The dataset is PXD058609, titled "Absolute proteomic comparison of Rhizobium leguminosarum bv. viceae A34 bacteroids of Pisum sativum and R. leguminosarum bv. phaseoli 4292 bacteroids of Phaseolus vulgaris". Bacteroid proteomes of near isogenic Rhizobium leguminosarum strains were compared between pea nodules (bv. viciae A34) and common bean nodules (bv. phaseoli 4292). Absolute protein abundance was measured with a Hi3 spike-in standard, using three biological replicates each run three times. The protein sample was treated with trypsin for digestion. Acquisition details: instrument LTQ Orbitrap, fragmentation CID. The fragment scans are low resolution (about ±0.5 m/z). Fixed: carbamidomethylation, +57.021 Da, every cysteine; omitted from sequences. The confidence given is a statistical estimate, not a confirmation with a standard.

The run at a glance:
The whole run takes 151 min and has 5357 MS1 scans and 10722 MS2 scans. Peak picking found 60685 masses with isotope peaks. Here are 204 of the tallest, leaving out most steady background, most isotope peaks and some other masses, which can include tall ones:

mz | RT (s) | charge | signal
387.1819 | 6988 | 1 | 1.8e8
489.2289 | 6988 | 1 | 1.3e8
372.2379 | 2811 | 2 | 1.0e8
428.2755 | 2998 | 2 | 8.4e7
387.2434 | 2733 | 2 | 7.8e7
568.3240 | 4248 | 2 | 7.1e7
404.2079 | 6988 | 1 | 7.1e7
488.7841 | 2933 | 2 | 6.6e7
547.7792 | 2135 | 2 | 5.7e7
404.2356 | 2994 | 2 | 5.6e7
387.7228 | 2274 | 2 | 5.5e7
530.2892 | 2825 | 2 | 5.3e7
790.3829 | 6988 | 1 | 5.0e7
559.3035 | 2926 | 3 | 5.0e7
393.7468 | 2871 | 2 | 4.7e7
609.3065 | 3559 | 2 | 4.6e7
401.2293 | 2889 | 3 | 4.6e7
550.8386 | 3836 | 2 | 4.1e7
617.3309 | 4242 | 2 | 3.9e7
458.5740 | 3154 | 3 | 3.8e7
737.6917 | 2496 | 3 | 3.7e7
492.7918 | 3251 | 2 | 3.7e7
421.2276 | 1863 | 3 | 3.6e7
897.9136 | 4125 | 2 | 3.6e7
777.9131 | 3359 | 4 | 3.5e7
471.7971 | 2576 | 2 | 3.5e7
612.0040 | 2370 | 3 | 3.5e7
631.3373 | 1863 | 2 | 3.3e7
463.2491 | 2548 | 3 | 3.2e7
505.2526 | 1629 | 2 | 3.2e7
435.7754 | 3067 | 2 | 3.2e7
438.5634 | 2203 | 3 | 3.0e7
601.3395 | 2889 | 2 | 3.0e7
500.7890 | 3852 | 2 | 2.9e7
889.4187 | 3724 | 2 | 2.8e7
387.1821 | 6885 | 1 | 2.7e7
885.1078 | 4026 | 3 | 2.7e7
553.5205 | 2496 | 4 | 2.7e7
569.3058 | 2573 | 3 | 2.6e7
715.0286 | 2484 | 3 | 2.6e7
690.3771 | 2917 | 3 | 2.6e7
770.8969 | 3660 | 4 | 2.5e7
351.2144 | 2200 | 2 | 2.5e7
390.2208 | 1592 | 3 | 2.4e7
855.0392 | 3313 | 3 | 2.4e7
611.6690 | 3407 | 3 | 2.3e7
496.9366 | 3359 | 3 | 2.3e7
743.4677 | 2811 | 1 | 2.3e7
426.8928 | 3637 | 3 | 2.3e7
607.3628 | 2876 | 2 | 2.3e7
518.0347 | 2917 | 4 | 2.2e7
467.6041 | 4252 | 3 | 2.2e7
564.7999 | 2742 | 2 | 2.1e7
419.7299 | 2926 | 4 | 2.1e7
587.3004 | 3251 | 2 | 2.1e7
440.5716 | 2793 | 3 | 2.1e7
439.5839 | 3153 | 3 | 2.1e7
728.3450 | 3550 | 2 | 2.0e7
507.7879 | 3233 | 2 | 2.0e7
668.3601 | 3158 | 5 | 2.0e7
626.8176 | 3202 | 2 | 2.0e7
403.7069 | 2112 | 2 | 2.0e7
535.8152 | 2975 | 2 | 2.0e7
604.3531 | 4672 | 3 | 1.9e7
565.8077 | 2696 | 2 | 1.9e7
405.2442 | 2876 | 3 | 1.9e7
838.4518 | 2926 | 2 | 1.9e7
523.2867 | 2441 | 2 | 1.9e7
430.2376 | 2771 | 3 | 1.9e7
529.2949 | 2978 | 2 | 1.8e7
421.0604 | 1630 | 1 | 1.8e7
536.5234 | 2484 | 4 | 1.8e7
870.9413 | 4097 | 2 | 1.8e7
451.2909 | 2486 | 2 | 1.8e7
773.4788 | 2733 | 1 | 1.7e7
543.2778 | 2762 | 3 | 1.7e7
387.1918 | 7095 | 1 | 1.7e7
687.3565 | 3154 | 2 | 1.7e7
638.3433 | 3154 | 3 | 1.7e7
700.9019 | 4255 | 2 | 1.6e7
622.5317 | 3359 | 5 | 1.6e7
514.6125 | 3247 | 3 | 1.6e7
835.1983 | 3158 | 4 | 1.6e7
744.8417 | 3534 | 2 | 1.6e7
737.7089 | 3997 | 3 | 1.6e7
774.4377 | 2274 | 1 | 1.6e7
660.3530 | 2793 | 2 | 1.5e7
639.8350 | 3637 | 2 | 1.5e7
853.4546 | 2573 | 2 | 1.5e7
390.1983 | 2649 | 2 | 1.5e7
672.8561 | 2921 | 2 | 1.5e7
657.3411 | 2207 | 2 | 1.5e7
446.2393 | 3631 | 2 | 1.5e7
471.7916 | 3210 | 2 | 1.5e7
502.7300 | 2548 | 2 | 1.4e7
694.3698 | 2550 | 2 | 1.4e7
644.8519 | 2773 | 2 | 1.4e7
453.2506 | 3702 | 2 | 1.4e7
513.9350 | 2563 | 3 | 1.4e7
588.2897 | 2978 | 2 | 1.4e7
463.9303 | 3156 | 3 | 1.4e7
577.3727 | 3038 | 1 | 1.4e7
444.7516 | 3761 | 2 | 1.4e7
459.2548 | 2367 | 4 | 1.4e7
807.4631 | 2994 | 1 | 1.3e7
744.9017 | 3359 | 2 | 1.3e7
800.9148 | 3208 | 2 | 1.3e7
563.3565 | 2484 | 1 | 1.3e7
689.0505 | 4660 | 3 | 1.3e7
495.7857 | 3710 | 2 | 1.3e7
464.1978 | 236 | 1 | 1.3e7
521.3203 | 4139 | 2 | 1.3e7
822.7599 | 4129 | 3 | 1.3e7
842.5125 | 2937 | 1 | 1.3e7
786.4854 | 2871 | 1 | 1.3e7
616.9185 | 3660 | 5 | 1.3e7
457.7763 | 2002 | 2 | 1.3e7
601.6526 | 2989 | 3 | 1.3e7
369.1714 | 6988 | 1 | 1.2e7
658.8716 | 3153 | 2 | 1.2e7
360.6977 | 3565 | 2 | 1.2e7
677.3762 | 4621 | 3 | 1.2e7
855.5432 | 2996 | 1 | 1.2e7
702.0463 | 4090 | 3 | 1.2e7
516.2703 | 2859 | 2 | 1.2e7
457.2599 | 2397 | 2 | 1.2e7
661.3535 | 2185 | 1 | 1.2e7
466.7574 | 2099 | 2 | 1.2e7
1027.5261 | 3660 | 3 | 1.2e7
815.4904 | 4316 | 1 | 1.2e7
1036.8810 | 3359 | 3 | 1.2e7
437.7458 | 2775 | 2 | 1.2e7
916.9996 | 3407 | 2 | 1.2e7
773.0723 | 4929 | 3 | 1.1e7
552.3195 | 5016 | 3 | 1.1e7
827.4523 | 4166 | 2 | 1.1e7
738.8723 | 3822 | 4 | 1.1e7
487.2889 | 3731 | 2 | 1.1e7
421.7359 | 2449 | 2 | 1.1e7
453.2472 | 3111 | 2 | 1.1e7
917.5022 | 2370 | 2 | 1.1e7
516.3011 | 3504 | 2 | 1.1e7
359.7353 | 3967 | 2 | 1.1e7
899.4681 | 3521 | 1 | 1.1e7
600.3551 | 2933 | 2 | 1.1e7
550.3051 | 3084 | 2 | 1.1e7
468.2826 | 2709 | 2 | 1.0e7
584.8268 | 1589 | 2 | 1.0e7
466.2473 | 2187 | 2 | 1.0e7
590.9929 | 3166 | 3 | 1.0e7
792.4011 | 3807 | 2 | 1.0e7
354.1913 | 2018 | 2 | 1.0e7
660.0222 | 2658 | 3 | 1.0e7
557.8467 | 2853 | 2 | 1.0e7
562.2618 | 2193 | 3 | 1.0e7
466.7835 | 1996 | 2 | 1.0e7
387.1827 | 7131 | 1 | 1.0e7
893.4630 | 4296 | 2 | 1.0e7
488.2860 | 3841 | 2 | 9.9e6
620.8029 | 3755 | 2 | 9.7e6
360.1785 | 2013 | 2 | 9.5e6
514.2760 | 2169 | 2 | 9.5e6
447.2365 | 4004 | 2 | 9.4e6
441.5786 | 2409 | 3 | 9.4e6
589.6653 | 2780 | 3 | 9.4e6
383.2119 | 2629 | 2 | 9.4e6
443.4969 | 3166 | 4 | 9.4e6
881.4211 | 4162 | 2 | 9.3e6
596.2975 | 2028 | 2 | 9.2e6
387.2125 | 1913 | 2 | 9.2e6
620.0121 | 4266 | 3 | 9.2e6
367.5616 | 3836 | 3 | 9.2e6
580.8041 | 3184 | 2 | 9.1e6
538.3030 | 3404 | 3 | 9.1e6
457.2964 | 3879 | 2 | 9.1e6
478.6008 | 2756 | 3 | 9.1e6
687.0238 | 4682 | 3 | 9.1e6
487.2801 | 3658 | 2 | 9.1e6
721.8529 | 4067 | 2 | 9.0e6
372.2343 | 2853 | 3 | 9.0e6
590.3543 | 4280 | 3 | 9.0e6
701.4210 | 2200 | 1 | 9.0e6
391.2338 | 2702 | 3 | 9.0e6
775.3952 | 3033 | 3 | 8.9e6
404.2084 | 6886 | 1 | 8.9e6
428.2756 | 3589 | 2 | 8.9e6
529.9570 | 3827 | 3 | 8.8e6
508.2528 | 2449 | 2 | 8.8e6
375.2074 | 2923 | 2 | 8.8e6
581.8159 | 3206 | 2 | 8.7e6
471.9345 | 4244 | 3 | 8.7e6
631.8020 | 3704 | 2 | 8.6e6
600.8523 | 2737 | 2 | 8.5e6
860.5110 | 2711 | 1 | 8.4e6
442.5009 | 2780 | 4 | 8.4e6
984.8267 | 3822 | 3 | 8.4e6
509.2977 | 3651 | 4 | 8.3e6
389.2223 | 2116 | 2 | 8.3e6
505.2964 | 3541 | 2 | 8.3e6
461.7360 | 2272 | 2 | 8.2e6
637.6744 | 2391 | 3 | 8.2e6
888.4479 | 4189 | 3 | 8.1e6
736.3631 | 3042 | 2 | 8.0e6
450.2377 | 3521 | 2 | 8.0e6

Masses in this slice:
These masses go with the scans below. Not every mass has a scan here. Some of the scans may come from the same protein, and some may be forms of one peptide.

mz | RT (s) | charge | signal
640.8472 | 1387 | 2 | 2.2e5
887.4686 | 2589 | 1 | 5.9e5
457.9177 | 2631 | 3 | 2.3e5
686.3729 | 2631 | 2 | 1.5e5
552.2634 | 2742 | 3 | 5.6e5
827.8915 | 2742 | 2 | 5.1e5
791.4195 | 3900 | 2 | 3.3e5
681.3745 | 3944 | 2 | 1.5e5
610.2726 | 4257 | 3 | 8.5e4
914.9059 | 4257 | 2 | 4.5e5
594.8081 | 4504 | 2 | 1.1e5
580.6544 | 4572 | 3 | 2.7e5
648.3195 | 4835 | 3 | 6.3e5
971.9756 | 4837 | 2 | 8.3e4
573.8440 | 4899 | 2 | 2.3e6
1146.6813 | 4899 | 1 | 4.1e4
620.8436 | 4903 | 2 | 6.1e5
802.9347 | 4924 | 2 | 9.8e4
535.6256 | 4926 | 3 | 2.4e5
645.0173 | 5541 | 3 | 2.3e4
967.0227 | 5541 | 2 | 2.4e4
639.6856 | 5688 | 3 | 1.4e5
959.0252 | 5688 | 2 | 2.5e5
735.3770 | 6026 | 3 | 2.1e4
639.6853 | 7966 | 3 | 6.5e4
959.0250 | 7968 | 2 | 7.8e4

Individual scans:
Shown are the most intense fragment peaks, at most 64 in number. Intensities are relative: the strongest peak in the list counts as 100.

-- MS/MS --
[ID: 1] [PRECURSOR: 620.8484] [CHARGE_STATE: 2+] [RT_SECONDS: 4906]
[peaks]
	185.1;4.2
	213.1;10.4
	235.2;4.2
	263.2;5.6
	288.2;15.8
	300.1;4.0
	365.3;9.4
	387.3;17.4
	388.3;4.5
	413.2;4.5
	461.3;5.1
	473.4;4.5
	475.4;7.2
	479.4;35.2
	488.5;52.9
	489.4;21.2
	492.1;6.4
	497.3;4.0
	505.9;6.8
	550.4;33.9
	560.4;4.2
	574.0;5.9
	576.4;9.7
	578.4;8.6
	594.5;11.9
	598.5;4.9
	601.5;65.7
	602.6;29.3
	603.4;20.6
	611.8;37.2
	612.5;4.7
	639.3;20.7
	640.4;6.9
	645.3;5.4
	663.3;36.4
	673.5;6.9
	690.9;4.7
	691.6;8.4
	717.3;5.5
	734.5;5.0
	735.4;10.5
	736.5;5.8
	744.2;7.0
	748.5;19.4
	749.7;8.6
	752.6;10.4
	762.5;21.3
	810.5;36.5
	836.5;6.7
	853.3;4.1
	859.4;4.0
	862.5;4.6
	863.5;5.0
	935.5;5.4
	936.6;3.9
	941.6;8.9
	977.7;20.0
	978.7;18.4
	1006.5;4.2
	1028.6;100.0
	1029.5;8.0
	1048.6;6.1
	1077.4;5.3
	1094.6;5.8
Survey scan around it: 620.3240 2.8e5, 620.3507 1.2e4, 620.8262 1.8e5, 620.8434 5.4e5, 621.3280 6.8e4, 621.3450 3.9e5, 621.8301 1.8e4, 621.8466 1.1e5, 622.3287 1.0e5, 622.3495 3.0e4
Annotation: 213.1 (b2); 365.3 (y3); 413.2 (b4-H2O); 461.3 (y4-H2O); 479.4 (y4); 550.4 (y5); 560.4 (b5-H2O); 578.4 (b5); 611.8 (prec-H2O^2); 663.3 (y6); 673.5 (b6-H2O); 691.6 (b6); 734.5 (a7); 762.5 (b7); 810.5 (y7); 859.4 (b8-NH3); 941.6 (y8); 1006.5 (b9-NH3); 1028.6 (y9); 1029.5 (y9 M+1); 1094.6 (b10)
Best match: LVSMFIANFAK, highly likely
Protein: Phosphoenolpyruvate carboxykinase (ATP) (pckA, B5ZV86)

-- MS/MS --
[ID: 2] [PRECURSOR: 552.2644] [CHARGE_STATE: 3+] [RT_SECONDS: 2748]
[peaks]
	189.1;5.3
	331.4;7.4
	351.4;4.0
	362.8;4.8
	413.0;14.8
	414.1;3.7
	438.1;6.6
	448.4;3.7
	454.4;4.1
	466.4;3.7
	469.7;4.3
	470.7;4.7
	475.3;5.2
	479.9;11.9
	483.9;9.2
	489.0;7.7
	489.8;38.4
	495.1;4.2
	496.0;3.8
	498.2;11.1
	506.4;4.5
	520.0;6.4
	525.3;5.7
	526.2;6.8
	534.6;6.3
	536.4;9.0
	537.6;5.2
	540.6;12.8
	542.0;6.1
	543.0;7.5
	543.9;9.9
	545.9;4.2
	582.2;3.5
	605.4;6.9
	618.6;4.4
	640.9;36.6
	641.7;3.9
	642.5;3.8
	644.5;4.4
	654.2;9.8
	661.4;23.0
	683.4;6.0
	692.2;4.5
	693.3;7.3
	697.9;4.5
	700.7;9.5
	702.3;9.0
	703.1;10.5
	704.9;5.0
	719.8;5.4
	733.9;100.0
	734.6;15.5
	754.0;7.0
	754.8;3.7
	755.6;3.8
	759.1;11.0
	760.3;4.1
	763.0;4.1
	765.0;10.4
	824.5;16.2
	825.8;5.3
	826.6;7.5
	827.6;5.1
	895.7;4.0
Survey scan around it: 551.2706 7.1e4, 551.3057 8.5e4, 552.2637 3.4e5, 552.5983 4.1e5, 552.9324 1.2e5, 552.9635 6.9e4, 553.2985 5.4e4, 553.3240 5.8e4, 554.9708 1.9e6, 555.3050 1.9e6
Annotation: 189.1 (b2); 413.0 (y7^2); 448.4 (y8^2); 475.3 (y4); 483.9 (y9^2); 489.8 (y13^3); 498.2 (b9^2); 605.4 (y11^2); 640.9 (y12^2); 661.4 (y6); 733.9 (y13^2); 760.3 (b7); 824.5 (y7)
Best match: STWADKAAYDAQAEK, almost certain
Protein: Phosphoenolpyruvate carboxykinase (ATP) (pckA, B5ZV86)

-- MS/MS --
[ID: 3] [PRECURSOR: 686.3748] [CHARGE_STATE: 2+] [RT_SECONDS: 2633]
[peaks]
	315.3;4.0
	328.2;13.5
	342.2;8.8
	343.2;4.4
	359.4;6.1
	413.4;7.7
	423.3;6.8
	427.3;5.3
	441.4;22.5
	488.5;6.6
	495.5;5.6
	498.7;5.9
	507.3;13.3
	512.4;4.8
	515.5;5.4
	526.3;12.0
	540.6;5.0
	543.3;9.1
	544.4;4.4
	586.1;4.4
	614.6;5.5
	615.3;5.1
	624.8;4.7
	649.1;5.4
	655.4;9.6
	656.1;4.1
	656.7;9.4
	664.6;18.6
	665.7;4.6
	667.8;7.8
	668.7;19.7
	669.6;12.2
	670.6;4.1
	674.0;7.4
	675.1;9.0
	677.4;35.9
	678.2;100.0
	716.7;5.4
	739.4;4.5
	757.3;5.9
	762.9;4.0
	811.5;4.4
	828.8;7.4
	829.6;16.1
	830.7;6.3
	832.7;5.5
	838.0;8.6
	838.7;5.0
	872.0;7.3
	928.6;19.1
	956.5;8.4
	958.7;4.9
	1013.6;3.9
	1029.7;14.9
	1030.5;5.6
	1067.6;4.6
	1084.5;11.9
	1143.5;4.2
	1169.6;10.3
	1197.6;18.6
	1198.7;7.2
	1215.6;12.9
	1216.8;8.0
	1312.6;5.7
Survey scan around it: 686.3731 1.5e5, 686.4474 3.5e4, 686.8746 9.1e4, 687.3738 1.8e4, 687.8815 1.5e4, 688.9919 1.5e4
Annotation: 315.3 (a3); 342.2 (y3-NH3); 359.4 (y3); 507.3 (b10^2); 526.3 (b5-NH3 or y5-H2O); 543.3 (b5); 615.3 (y6); 677.4 (prec-H2O^2); 678.2 (prec-NH3^2); 739.4 (b7-H2O); 757.3 (b7); 829.6 (y8); 830.7 (y8 M+1); 956.5 (b9); 958.7 (y9); 1013.6 (b10); 1029.7 (y10); 1030.5 (y10 M+1); 1067.6 (b11-NH3); 1084.5 (b11); 1169.6 (a12); 1197.6 (b12); 1215.6 (y12); 1216.8 (y12 M+1)
Best match: RGEAELTAQGALR, almost certain
Protein: Phosphoenolpyruvate carboxykinase (ATP) (pckA, B5ZV86)

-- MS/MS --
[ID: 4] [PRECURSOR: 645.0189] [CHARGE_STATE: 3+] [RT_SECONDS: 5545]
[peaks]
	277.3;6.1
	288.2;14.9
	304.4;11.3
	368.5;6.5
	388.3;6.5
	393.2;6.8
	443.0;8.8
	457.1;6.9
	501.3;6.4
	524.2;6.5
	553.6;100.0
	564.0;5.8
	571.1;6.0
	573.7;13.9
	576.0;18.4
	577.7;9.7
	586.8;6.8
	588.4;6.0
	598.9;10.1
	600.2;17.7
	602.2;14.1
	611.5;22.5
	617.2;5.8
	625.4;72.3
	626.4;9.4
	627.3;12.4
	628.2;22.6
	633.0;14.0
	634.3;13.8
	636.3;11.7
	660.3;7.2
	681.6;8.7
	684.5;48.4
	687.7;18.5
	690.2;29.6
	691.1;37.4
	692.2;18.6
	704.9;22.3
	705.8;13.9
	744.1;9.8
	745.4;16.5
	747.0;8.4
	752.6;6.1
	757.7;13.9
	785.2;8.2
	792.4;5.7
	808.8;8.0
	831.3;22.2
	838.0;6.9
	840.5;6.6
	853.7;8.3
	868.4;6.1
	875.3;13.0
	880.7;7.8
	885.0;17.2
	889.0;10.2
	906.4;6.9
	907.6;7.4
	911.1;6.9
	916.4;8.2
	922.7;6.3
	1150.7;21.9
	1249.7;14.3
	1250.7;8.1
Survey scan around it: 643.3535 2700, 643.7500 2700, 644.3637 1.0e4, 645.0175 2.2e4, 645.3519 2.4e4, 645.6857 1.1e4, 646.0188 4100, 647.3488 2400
Annotation: 277.3 (y5^2); 553.6 (y5); 576.0 (b11^2); 588.4 (b5); 625.4 (b12^2); 684.5 (y6); 691.1 (b13^2); 840.5 (y8); 907.6 (y17-H2O^2); 916.4 (y17^2); 1150.7 (b11); 1249.7 (b12); 1250.7 (b12 M+1)
Best match: TIIM(ox)LTADAFGVMPPIAR, highly likely
Protein: Phosphoenolpyruvate carboxykinase (ATP) (pckA, B5ZV86)

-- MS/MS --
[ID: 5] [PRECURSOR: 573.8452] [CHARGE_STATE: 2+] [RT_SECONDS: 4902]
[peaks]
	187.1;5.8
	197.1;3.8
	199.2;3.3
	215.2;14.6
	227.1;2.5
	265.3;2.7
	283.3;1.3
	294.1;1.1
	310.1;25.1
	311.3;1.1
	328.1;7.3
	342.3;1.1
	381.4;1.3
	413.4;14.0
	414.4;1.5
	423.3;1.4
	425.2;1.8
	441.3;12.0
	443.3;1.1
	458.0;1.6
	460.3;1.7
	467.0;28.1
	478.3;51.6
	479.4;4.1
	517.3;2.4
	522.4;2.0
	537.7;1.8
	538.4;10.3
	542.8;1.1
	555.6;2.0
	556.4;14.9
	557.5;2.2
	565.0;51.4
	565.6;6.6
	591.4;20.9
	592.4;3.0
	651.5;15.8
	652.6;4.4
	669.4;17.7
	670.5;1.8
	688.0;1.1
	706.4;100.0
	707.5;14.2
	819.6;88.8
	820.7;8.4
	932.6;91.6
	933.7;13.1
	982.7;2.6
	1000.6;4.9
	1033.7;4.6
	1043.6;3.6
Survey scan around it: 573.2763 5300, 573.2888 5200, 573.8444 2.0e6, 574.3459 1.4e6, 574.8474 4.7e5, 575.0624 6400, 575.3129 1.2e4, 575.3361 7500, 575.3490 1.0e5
Annotation: 187.1 (a2); 197.1 (b2-H2O); 215.2 (b2); 310.1 (b3-H2O); 328.1 (b3); 413.4 (a4); 423.3 (b4-H2O); 441.3 (b4); 467.0 (y8^2); 478.3 (y4); 479.4 (y4 M+1); 517.3 (y9^2); 538.4 (b5-H2O); 556.4 (b5); 557.5 (b5 M+1); 565.0 (prec-H2O^2); 591.4 (y5); 592.4 (y5 M+1); 651.5 (b6-H2O); 652.6 (b6-H2O M+1); 669.4 (b6); 670.5 (b6 M+1); 706.4 (y6); 707.5 (y6 M+1); 819.6 (y7); 820.7 (y7 M+1); 932.6 (y8); 933.7 (y8 M+1); 982.7 (b9-H2O); 1000.6 (b9); 1033.7 (y9)
Best match: LTIIDLPSFK, almost certain
Protein: Phosphoenolpyruvate carboxykinase (ATP) (pckA, B5ZV86)

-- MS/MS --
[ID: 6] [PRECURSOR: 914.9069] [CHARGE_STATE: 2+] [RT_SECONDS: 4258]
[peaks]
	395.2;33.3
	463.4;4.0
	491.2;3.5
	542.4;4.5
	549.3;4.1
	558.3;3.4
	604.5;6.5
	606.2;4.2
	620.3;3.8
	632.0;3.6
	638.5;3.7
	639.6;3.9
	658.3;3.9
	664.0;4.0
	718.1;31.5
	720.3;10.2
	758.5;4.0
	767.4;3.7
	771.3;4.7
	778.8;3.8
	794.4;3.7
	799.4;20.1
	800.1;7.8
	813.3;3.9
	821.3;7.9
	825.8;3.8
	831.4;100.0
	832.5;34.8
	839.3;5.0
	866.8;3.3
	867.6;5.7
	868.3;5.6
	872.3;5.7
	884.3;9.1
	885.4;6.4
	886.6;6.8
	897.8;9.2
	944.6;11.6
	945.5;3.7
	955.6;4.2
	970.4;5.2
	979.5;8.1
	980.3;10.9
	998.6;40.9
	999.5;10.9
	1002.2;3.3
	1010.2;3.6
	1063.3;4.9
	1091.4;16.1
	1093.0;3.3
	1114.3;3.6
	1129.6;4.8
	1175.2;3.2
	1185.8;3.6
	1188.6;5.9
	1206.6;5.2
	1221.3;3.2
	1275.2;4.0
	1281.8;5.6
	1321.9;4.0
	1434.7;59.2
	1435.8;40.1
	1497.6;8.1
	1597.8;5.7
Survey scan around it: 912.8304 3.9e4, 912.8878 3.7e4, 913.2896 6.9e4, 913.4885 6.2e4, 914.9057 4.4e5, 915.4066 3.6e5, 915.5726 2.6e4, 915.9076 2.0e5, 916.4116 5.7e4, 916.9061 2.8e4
Annotation: 395.2 (b3); 549.3 (y5); 620.3 (y6); 718.1 (y13^2); 720.3 (b6-H2O); 799.4 (y14^2); 813.3 (y8-H2O); 831.4 (y8); 832.5 (y8 M+1); 944.6 (y9); 945.5 (y9 M+1); 980.3 (b8-H2O); 998.6 (b8); 999.5 (b8 M+1); 1091.4 (y10); 1188.6 (y11-H2O); 1206.6 (y11); 1434.7 (y13); 1435.8 (y13 M+1)
Best match: CAYPMDFIPNASETGR, almost certain
Protein: Phosphoenolpyruvate carboxykinase (ATP) (pckA, B5ZV86)

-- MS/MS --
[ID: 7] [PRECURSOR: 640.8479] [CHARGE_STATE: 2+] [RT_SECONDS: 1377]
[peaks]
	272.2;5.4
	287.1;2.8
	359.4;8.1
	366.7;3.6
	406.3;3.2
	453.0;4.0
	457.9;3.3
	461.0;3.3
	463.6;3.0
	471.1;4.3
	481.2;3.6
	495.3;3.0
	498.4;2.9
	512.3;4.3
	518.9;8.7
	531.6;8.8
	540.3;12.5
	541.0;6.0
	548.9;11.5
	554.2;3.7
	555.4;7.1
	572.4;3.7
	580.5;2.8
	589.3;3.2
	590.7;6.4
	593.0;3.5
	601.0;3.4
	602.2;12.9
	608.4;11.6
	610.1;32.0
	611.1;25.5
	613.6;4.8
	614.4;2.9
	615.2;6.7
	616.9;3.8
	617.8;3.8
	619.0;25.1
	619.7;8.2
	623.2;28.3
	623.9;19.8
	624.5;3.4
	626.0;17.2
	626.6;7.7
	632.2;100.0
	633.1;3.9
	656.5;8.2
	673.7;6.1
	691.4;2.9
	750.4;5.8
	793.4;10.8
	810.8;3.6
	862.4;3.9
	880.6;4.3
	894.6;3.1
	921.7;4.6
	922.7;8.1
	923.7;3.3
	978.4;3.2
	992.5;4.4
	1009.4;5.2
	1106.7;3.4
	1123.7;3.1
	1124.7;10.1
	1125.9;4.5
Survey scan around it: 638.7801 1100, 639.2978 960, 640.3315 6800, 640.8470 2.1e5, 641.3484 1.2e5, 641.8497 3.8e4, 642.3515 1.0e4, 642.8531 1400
Annotation: 272.2 (y2); 359.4 (y3); 548.9 (y10^2); 555.4 (y5-NH3); 572.4 (y5); 580.5 (a6); 608.4 (b6); 632.2 (prec-H2O^2); 656.5 (y6-NH3); 691.4 (b7-H2O); 793.4 (y7-NH3); 894.6 (a9); 921.7 (y8-NH3); 922.7 (b9); 923.7 (b9 M+1); 992.5 (b10-NH3); 1106.7 (b11)
Best match: AITGQHTGRSPR, about even; else ALTGQHTGRSPR, about even
Protein: Phosphoenolpyruvate carboxykinase (ATP) (pckA, B5ZV86)

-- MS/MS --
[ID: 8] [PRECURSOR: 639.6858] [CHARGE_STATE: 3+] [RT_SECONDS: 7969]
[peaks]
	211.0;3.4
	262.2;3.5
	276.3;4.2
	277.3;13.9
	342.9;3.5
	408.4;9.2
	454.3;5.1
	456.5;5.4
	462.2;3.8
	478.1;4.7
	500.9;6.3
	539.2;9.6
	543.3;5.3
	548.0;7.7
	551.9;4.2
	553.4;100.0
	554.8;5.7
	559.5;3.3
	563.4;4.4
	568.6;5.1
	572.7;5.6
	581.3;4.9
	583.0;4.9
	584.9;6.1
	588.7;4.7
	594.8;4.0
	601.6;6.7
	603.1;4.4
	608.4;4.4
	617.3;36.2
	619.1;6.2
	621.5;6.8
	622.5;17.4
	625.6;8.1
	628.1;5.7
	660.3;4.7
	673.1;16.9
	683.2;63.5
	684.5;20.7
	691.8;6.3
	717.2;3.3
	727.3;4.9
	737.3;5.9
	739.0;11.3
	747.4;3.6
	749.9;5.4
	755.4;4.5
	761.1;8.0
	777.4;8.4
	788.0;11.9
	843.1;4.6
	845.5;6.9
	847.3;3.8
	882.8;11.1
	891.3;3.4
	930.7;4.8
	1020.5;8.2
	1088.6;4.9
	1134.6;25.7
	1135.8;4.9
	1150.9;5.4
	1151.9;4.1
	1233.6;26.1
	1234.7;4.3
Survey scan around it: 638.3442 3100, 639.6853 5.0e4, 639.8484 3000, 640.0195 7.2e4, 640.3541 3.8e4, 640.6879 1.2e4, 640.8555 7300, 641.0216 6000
Against scan 4, the neutral mass is about 16.00 Da lighter. Recurring here: that scan's y5, y5^2 and y6. Moved by the same mass, divided by the ion's charge: scan 4's b11 to 1134.6, b12 to 1233.6, b12^2 to 617.3, b13^2 to 683.2.
Annotation: 277.3 (y5^2); 539.2 (b10^2); 553.4 (y5); 617.3 (b12^2); 673.1 (y13^2 or b6); 683.2 (b13^2); 684.5 (y6); 930.7 (b9); 1134.6 (b11); 1135.8 (b11 M+1); 1233.6 (b12); 1234.7 (b12 M+1)
Best match: TIIMLTADAFGVMPPIAR, highly likely
Protein: Phosphoenolpyruvate carboxykinase (ATP) (pckA, B5ZV86)

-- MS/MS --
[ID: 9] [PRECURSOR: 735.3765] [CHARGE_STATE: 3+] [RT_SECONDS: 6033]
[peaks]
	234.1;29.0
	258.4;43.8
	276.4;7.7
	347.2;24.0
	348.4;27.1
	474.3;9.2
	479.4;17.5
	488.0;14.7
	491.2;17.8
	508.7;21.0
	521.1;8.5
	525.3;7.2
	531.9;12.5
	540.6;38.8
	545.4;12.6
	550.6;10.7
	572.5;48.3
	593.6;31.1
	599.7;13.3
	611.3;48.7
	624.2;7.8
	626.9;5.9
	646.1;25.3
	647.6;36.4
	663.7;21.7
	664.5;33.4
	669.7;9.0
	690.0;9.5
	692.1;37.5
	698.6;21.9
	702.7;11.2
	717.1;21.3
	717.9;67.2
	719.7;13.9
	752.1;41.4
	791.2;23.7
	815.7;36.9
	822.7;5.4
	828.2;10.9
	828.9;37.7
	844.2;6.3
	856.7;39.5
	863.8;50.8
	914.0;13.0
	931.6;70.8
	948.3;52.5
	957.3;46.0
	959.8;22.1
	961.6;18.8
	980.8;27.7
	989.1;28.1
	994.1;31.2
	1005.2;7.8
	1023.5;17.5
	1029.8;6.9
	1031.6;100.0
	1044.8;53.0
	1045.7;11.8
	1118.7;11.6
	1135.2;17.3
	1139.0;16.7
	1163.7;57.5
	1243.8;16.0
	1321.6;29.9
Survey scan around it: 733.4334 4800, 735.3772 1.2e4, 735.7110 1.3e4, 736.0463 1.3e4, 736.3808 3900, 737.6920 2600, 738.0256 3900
Annotation: 479.4 (y8^2 or y4); 572.5 (y10^2); 624.2 (b12^2); 828.2 (b15^2); 856.7 (y15^2); 863.8 (b16^2); 948.3 (b9); 957.3 (y8); 994.1 (b18^2); 1029.8 (b19^2); 1031.6 (y18^2)
Best match: AAYDAQAEKLVSM(ox)FIANFAK, highly likely
Protein: Phosphoenolpyruvate carboxykinase (ATP) (pckA, B5ZV86)

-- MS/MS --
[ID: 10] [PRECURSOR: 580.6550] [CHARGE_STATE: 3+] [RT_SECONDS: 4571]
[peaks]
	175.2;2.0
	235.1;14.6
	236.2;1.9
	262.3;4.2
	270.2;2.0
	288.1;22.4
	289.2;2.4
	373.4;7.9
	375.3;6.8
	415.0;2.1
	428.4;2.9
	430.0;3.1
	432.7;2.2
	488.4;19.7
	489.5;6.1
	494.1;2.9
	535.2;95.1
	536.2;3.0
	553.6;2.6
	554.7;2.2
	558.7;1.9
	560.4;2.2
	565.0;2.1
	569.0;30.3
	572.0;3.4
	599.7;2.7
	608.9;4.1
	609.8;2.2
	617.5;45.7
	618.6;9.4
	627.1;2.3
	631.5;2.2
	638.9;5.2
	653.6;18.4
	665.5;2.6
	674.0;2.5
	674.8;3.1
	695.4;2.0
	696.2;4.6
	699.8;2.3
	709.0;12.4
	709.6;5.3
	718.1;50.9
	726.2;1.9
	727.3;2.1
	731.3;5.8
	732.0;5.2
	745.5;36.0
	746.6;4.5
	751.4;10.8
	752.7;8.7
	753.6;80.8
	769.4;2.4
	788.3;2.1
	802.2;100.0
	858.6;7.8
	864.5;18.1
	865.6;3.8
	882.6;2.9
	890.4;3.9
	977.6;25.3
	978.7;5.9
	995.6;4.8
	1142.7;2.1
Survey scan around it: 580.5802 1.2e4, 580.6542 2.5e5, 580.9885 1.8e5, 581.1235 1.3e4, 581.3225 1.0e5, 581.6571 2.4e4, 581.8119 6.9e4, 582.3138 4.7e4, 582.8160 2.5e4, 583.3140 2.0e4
Annotation: 175.2 (y1); 235.1 (b2); 262.3 (y2); 288.1 (b3-H2O); 373.4 (y6^2); 375.3 (y3); 488.4 (y4); 489.5 (y4 M+1); 535.2 (y14^3); 572.0 (y10^2); 617.5 (y5); 618.6 (y5 M+1); 653.6 (y11^2); 709.0 (y12-H2O^2); 718.1 (y12^2); 745.5 (y6); 746.6 (y6 M+1); 751.4 (b7-H2O); 753.6 (y13^2); 769.4 (b7); 802.2 (y14^2); 858.6 (y7); 864.5 (b8-H2O); 865.6 (b8-H2O M+1); 977.6 (b9-H2O); 978.7 (b9-H2O M+1); 995.6 (b9); 1142.7 (y10)
Best match: HPAEYGNLLKELISR, almost certain
Protein: Phosphoenolpyruvate carboxykinase (ATP) (pckA, B5ZV86)

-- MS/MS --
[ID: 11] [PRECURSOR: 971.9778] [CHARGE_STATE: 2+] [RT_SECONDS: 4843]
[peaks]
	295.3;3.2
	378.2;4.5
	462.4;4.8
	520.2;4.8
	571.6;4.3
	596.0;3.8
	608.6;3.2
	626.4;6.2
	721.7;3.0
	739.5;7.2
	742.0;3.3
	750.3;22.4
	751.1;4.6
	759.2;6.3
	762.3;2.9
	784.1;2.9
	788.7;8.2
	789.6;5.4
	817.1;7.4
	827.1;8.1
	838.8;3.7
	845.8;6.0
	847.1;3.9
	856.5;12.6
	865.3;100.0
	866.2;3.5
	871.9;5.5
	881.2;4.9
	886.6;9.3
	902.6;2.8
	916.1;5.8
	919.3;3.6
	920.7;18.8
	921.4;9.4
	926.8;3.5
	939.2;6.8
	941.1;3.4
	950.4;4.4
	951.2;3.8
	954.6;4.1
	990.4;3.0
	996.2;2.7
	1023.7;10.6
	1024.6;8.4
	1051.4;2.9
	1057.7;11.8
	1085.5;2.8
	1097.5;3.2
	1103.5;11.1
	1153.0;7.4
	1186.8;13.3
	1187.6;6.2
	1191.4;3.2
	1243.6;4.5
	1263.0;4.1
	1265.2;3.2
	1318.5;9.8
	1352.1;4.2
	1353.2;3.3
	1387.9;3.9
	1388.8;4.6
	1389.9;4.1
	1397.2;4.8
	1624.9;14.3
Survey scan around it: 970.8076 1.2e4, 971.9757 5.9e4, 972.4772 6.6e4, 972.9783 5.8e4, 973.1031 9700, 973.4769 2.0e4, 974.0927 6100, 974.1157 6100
Annotation: 750.3 (y13-H2O^2); 759.2 (y13^2); 865.3 (y15^2); 886.6 (y8); 902.6 (b8-H2O); 920.7 (b8); 1023.7 (y9); 1024.6 (y9 M+1); 1057.7 (b9); 1186.8 (y10); 1388.8 (y12); 1389.9 (y12 M+1); 1624.9 (b14)
Best match: LTPDQAMYHFLSGYTAK, almost certain
Protein: Phosphoenolpyruvate carboxykinase (ATP) (pckA, B5ZV86)

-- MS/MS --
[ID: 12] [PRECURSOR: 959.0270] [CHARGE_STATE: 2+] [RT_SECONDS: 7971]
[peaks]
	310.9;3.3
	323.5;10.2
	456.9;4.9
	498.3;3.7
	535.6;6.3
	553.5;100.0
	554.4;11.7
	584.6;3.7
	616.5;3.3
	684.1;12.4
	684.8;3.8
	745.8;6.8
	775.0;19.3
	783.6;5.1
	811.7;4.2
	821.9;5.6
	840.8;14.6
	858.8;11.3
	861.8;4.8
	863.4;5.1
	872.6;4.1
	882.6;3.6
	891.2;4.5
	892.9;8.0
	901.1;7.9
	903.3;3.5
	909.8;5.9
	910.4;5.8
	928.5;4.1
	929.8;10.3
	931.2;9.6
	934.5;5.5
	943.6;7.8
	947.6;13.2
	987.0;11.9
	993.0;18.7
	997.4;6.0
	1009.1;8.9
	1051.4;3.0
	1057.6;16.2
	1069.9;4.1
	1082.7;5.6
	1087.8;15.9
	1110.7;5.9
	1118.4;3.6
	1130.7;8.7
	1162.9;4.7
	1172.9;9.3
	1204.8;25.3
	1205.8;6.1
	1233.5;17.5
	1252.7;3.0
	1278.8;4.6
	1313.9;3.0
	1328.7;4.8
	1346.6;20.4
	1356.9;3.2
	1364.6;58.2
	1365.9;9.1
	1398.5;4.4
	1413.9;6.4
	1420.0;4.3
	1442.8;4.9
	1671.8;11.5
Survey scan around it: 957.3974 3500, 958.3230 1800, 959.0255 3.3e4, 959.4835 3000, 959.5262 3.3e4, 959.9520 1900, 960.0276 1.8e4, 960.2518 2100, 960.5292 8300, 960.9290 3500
Same neutral mass as scan 8, at another charge and at about the same time. Shared peaks include that scan's b12, y5 and y6.
Annotation: 553.5 (y5); 554.4 (y5 M+1); 684.1 (y6); 783.6 (y7); 1233.5 (b12); 1328.7 (y13-NH3); 1346.6 (b13-H2O); 1364.6 (b13); 1671.8 (b16)
Best match: TIIMLTADAFGVMPPIAR, highly likely
Protein: Phosphoenolpyruvate carboxykinase (ATP) (pckA, B5ZV86)

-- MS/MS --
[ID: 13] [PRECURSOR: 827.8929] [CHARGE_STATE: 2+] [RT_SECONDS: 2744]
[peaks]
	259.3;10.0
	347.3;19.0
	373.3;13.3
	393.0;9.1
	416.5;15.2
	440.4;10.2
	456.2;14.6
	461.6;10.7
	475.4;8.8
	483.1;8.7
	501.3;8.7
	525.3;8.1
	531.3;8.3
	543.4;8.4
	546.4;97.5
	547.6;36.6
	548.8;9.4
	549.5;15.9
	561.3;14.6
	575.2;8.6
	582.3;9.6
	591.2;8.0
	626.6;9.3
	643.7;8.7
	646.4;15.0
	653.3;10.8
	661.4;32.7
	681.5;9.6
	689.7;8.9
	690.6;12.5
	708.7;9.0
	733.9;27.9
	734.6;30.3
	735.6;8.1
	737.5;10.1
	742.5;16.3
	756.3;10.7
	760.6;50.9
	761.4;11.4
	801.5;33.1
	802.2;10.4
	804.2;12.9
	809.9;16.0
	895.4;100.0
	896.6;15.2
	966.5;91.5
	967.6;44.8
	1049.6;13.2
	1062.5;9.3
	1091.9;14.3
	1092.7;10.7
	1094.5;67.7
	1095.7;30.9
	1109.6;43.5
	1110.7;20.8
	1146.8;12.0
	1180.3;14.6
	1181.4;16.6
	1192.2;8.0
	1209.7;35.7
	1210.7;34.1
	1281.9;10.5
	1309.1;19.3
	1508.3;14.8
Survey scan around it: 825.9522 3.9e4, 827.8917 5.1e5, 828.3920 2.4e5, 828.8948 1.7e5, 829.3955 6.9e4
Same neutral mass as scan 2, in a different charge state and at about the same time. Shared peaks include scan 2's b7, y4, y6 and y13^2.
Annotation: 259.3 (y2-NH3); 347.3 (y3 or a3); 416.5 (b8^2); 475.4 (y4); 543.4 (b5-H2O); 546.4 (y5); 547.6 (y5 M+1); 561.3 (b5); 661.4 (y6); 690.6 (b13^2); 733.9 (y13^2); 742.5 (b7-H2O); 760.6 (b7); 761.4 (b7 M+1); 895.4 (y8); 896.6 (y8 M+1); 966.5 (y9); 967.6 (y9 M+1); 1094.5 (y10); 1095.7 (y10 M+1); 1109.6 (b10); 1110.7 (b10 M+1); 1209.7 (y11); 1210.7 (y11 M+1)
Best match: STWADKAAYDAQAEK, almost certain
Protein: Phosphoenolpyruvate carboxykinase (ATP) (pckA, B5ZV86)

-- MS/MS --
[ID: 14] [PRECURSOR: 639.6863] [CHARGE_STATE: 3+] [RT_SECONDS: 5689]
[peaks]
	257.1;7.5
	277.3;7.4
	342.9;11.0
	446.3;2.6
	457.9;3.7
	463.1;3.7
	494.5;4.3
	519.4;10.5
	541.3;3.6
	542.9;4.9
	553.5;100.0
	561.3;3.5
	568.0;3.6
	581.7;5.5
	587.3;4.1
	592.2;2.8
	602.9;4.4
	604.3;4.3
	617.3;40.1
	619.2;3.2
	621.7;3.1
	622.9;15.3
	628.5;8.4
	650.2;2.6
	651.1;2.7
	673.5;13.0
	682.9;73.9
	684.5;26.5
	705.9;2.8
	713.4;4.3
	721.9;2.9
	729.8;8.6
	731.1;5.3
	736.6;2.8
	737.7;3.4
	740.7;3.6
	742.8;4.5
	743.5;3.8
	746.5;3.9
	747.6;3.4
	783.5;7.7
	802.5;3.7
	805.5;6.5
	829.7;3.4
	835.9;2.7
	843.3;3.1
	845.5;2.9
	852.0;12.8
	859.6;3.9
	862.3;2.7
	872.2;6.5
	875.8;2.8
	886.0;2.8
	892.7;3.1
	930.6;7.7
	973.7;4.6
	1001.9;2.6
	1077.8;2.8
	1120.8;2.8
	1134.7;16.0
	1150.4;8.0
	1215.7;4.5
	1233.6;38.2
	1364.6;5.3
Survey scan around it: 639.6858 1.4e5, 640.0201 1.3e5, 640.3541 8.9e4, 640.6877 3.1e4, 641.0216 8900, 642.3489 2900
Same precursor as scan 8, but 38 min earlier. Recurring here: scan 8's b9, b11, b12, b12^2, b13^2, y5 and y6.
Annotation: 342.9 (y6^2); 494.5 (y9^2); 553.5 (y5); 568.0 (b11^2); 587.3 (y11^2); 617.3 (b12^2); 622.9 (y12^2); 673.5 (b6 or y13^2); 682.9 (b13^2); 684.5 (y6); 729.8 (y14^2); 783.5 (y7); 852.0 (y16^2); 859.6 (b8); 872.2 (b17^2); 930.6 (b9); 1077.8 (b10); 1134.7 (b11); 1215.7 (b12-H2O); 1233.6 (b12)
Best match: TIIMLTADAFGVMPPIAR, almost certain
Protein: Phosphoenolpyruvate carboxykinase (ATP) (pckA, B5ZV86)

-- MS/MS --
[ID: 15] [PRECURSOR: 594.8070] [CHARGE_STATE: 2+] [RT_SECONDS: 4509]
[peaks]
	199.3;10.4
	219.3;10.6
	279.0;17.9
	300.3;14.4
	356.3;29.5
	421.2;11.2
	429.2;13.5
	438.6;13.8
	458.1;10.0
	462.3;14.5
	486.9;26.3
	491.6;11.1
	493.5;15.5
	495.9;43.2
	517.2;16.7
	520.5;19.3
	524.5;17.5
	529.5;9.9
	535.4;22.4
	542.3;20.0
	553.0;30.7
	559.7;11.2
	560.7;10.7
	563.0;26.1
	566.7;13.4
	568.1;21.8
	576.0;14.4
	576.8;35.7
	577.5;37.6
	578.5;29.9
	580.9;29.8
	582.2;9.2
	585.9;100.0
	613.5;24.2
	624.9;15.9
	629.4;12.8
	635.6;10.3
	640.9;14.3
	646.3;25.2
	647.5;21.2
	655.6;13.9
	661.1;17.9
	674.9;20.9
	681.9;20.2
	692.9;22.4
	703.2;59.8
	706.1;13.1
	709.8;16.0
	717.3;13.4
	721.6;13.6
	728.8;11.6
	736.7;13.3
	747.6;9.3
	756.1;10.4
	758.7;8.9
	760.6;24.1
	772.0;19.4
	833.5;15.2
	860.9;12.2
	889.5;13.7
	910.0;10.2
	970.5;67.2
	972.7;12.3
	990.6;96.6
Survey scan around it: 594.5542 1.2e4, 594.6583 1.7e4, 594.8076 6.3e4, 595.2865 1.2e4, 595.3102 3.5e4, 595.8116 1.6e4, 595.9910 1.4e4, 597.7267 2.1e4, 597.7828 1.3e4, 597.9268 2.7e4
Annotation: 199.3 (b2); 219.3 (y2); 300.3 (b3); 356.3 (y3); 429.2 (b4); 495.9 (y8^2); 542.3 (y4); 585.9 (prec-H2O^2); 613.5 (y5); 629.4 (b6-H2O); 760.6 (y6); 833.5 (b7); 889.5 (y7); 970.5 (b8); 990.6 (y8)
Best match: VVTEFAWHSL, almost certain
Protein: Phosphoenolpyruvate carboxykinase (ATP) (pckA, B5ZV86)

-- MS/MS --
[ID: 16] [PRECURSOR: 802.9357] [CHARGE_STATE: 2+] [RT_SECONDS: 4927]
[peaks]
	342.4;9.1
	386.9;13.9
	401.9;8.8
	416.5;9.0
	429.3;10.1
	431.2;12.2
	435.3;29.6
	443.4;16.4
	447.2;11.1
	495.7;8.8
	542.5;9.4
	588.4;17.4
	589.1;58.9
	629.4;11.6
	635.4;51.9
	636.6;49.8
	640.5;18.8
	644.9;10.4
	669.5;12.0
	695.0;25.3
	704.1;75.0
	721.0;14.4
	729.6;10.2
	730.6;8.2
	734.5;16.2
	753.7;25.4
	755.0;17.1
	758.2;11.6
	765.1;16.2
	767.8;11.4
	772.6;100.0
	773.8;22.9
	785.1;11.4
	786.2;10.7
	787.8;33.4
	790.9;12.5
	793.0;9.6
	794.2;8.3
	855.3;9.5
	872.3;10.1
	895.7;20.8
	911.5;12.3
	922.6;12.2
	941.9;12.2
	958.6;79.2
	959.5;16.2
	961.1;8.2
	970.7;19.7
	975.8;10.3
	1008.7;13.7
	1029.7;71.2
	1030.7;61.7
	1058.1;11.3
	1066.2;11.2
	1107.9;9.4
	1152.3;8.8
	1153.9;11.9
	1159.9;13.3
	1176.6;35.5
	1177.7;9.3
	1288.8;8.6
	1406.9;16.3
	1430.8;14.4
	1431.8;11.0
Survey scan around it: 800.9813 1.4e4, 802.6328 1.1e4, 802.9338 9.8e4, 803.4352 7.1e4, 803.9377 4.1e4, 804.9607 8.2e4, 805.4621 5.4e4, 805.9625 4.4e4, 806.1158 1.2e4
Against scan 15, this peptide measures about 416.26 Da heavier. The peaks in common include scan 15's b4 and b8. Shifted by that mass: scan 15's y2 to 635.4 (y5 here), y3 to 772.6 (y6 here), y4 to 958.6 (y7 here), y5 to 1029.7 (y8 here), y6 to 1176.6 (y9 here).
Annotation: 386.9 (y6^2); 429.3 (b4); 435.3 (y3); 589.1 (y9^2); 629.4 (b6-H2O); 635.4 (y5); 704.1 (y11^2); 753.7 (y12^2); 772.6 (y6); 773.8 (y6 M+1); 958.6 (y7); 959.5 (y7 M+1); 970.7 (b8); 1029.7 (y8); 1176.6 (y9); 1177.7 (y9 M+1); 1288.8 (y10-NH3); 1406.9 (y11); 1430.8 (b12); 1431.8 (b12 M+1)
Best match: VVTEFAWHSLFIR, almost certain
Protein: Phosphoenolpyruvate carboxykinase (ATP) (pckA, B5ZV86)

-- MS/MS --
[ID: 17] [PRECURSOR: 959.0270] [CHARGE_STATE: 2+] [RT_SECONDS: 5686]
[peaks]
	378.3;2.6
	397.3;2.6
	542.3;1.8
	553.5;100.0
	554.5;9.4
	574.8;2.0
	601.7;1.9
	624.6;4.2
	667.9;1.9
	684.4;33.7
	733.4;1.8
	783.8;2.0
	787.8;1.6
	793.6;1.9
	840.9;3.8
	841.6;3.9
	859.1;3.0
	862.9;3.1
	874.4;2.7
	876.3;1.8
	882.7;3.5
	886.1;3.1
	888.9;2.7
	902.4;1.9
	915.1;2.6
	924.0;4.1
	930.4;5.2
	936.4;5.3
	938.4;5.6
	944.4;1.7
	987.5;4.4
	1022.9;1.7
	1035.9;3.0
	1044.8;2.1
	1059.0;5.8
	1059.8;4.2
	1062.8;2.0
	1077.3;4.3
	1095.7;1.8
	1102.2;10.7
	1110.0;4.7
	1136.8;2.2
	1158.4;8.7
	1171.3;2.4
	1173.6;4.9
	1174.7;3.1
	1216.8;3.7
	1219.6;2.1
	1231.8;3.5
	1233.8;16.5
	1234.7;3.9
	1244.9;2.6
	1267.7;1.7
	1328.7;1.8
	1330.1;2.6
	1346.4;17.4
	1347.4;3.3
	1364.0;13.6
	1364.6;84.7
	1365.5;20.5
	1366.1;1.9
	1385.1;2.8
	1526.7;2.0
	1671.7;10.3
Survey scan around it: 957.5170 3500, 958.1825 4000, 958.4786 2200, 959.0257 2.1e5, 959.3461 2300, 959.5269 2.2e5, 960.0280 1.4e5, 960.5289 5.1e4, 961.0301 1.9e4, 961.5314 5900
Same precursor as scan 12, but 38 min earlier. The peaks in common include scan 12's b12, b13, b16, y5 and y6.
Annotation: 553.5 (y5); 684.4 (y6); 841.6 (b8-H2O); 930.4 (b9); 987.5 (y9); 1173.6 (y11); 1174.7 (y11 M+1); 1233.8 (b12); 1234.7 (b12 M+1); 1364.6 (b13); 1365.5 (b13 M+1); 1671.7 (b16)
Best match: TIIMLTADAFGVMPPIAR, almost certain
Protein: Phosphoenolpyruvate carboxykinase (ATP) (pckA, B5ZV86)

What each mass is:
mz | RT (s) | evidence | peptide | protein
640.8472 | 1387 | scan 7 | AITGQHTGRSPR (I or L uncertain) | pckA
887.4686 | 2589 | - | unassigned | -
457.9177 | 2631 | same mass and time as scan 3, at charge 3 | RGEAELTAQGALR | pckA
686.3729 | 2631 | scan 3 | RGEAELTAQGALR | pckA
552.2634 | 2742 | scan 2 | STWADKAAYDAQAEK | pckA
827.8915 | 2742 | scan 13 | STWADKAAYDAQAEK | pckA
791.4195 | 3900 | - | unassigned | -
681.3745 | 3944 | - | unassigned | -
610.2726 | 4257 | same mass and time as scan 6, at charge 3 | CAYPMDFIPNASETGR | pckA
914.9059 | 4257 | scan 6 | CAYPMDFIPNASETGR | pckA
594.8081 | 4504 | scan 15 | VVTEFAWHSL | pckA
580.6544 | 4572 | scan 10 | HPAEYGNLLKELISR | pckA
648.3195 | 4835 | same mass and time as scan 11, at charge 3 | LTPDQAMYHFLSGYTAK | pckA
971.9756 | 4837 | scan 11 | LTPDQAMYHFLSGYTAK | pckA
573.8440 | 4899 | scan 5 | LTIIDLPSFK | pckA
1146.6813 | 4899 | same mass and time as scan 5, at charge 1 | LTIIDLPSFK | pckA
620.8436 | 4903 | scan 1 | LVSMFIANFAK | pckA
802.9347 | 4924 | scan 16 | VVTEFAWHSLFIR | pckA
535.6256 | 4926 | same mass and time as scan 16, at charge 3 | VVTEFAWHSLFIR | pckA
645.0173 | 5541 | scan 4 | TIIM(ox)LTADAFGVMPPIAR | pckA
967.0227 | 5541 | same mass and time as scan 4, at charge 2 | TIIM(ox)LTADAFGVMPPIAR | pckA
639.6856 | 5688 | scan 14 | TIIMLTADAFGVMPPIAR | pckA
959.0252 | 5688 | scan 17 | TIIMLTADAFGVMPPIAR | pckA
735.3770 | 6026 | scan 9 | AAYDAQAEKLVSM(ox)FIANFAK | pckA
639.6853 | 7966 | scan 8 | TIIMLTADAFGVMPPIAR | pckA
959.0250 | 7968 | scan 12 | TIIMLTADAFGVMPPIAR | pckA

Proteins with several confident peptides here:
- Scans 1, 2, 3, 4, 5, 6, 7, 8, 9, 10, 11, 12, 13, 14, 15, 16 and 17: 12 peptides of Phosphoenolpyruvate carboxykinase (ATP) (pckA, B5ZV86). These scans cover residues 40-64, 126-138, 156-165, 323-338, 344-378, 405-419 and 490-515 of its 536 residues.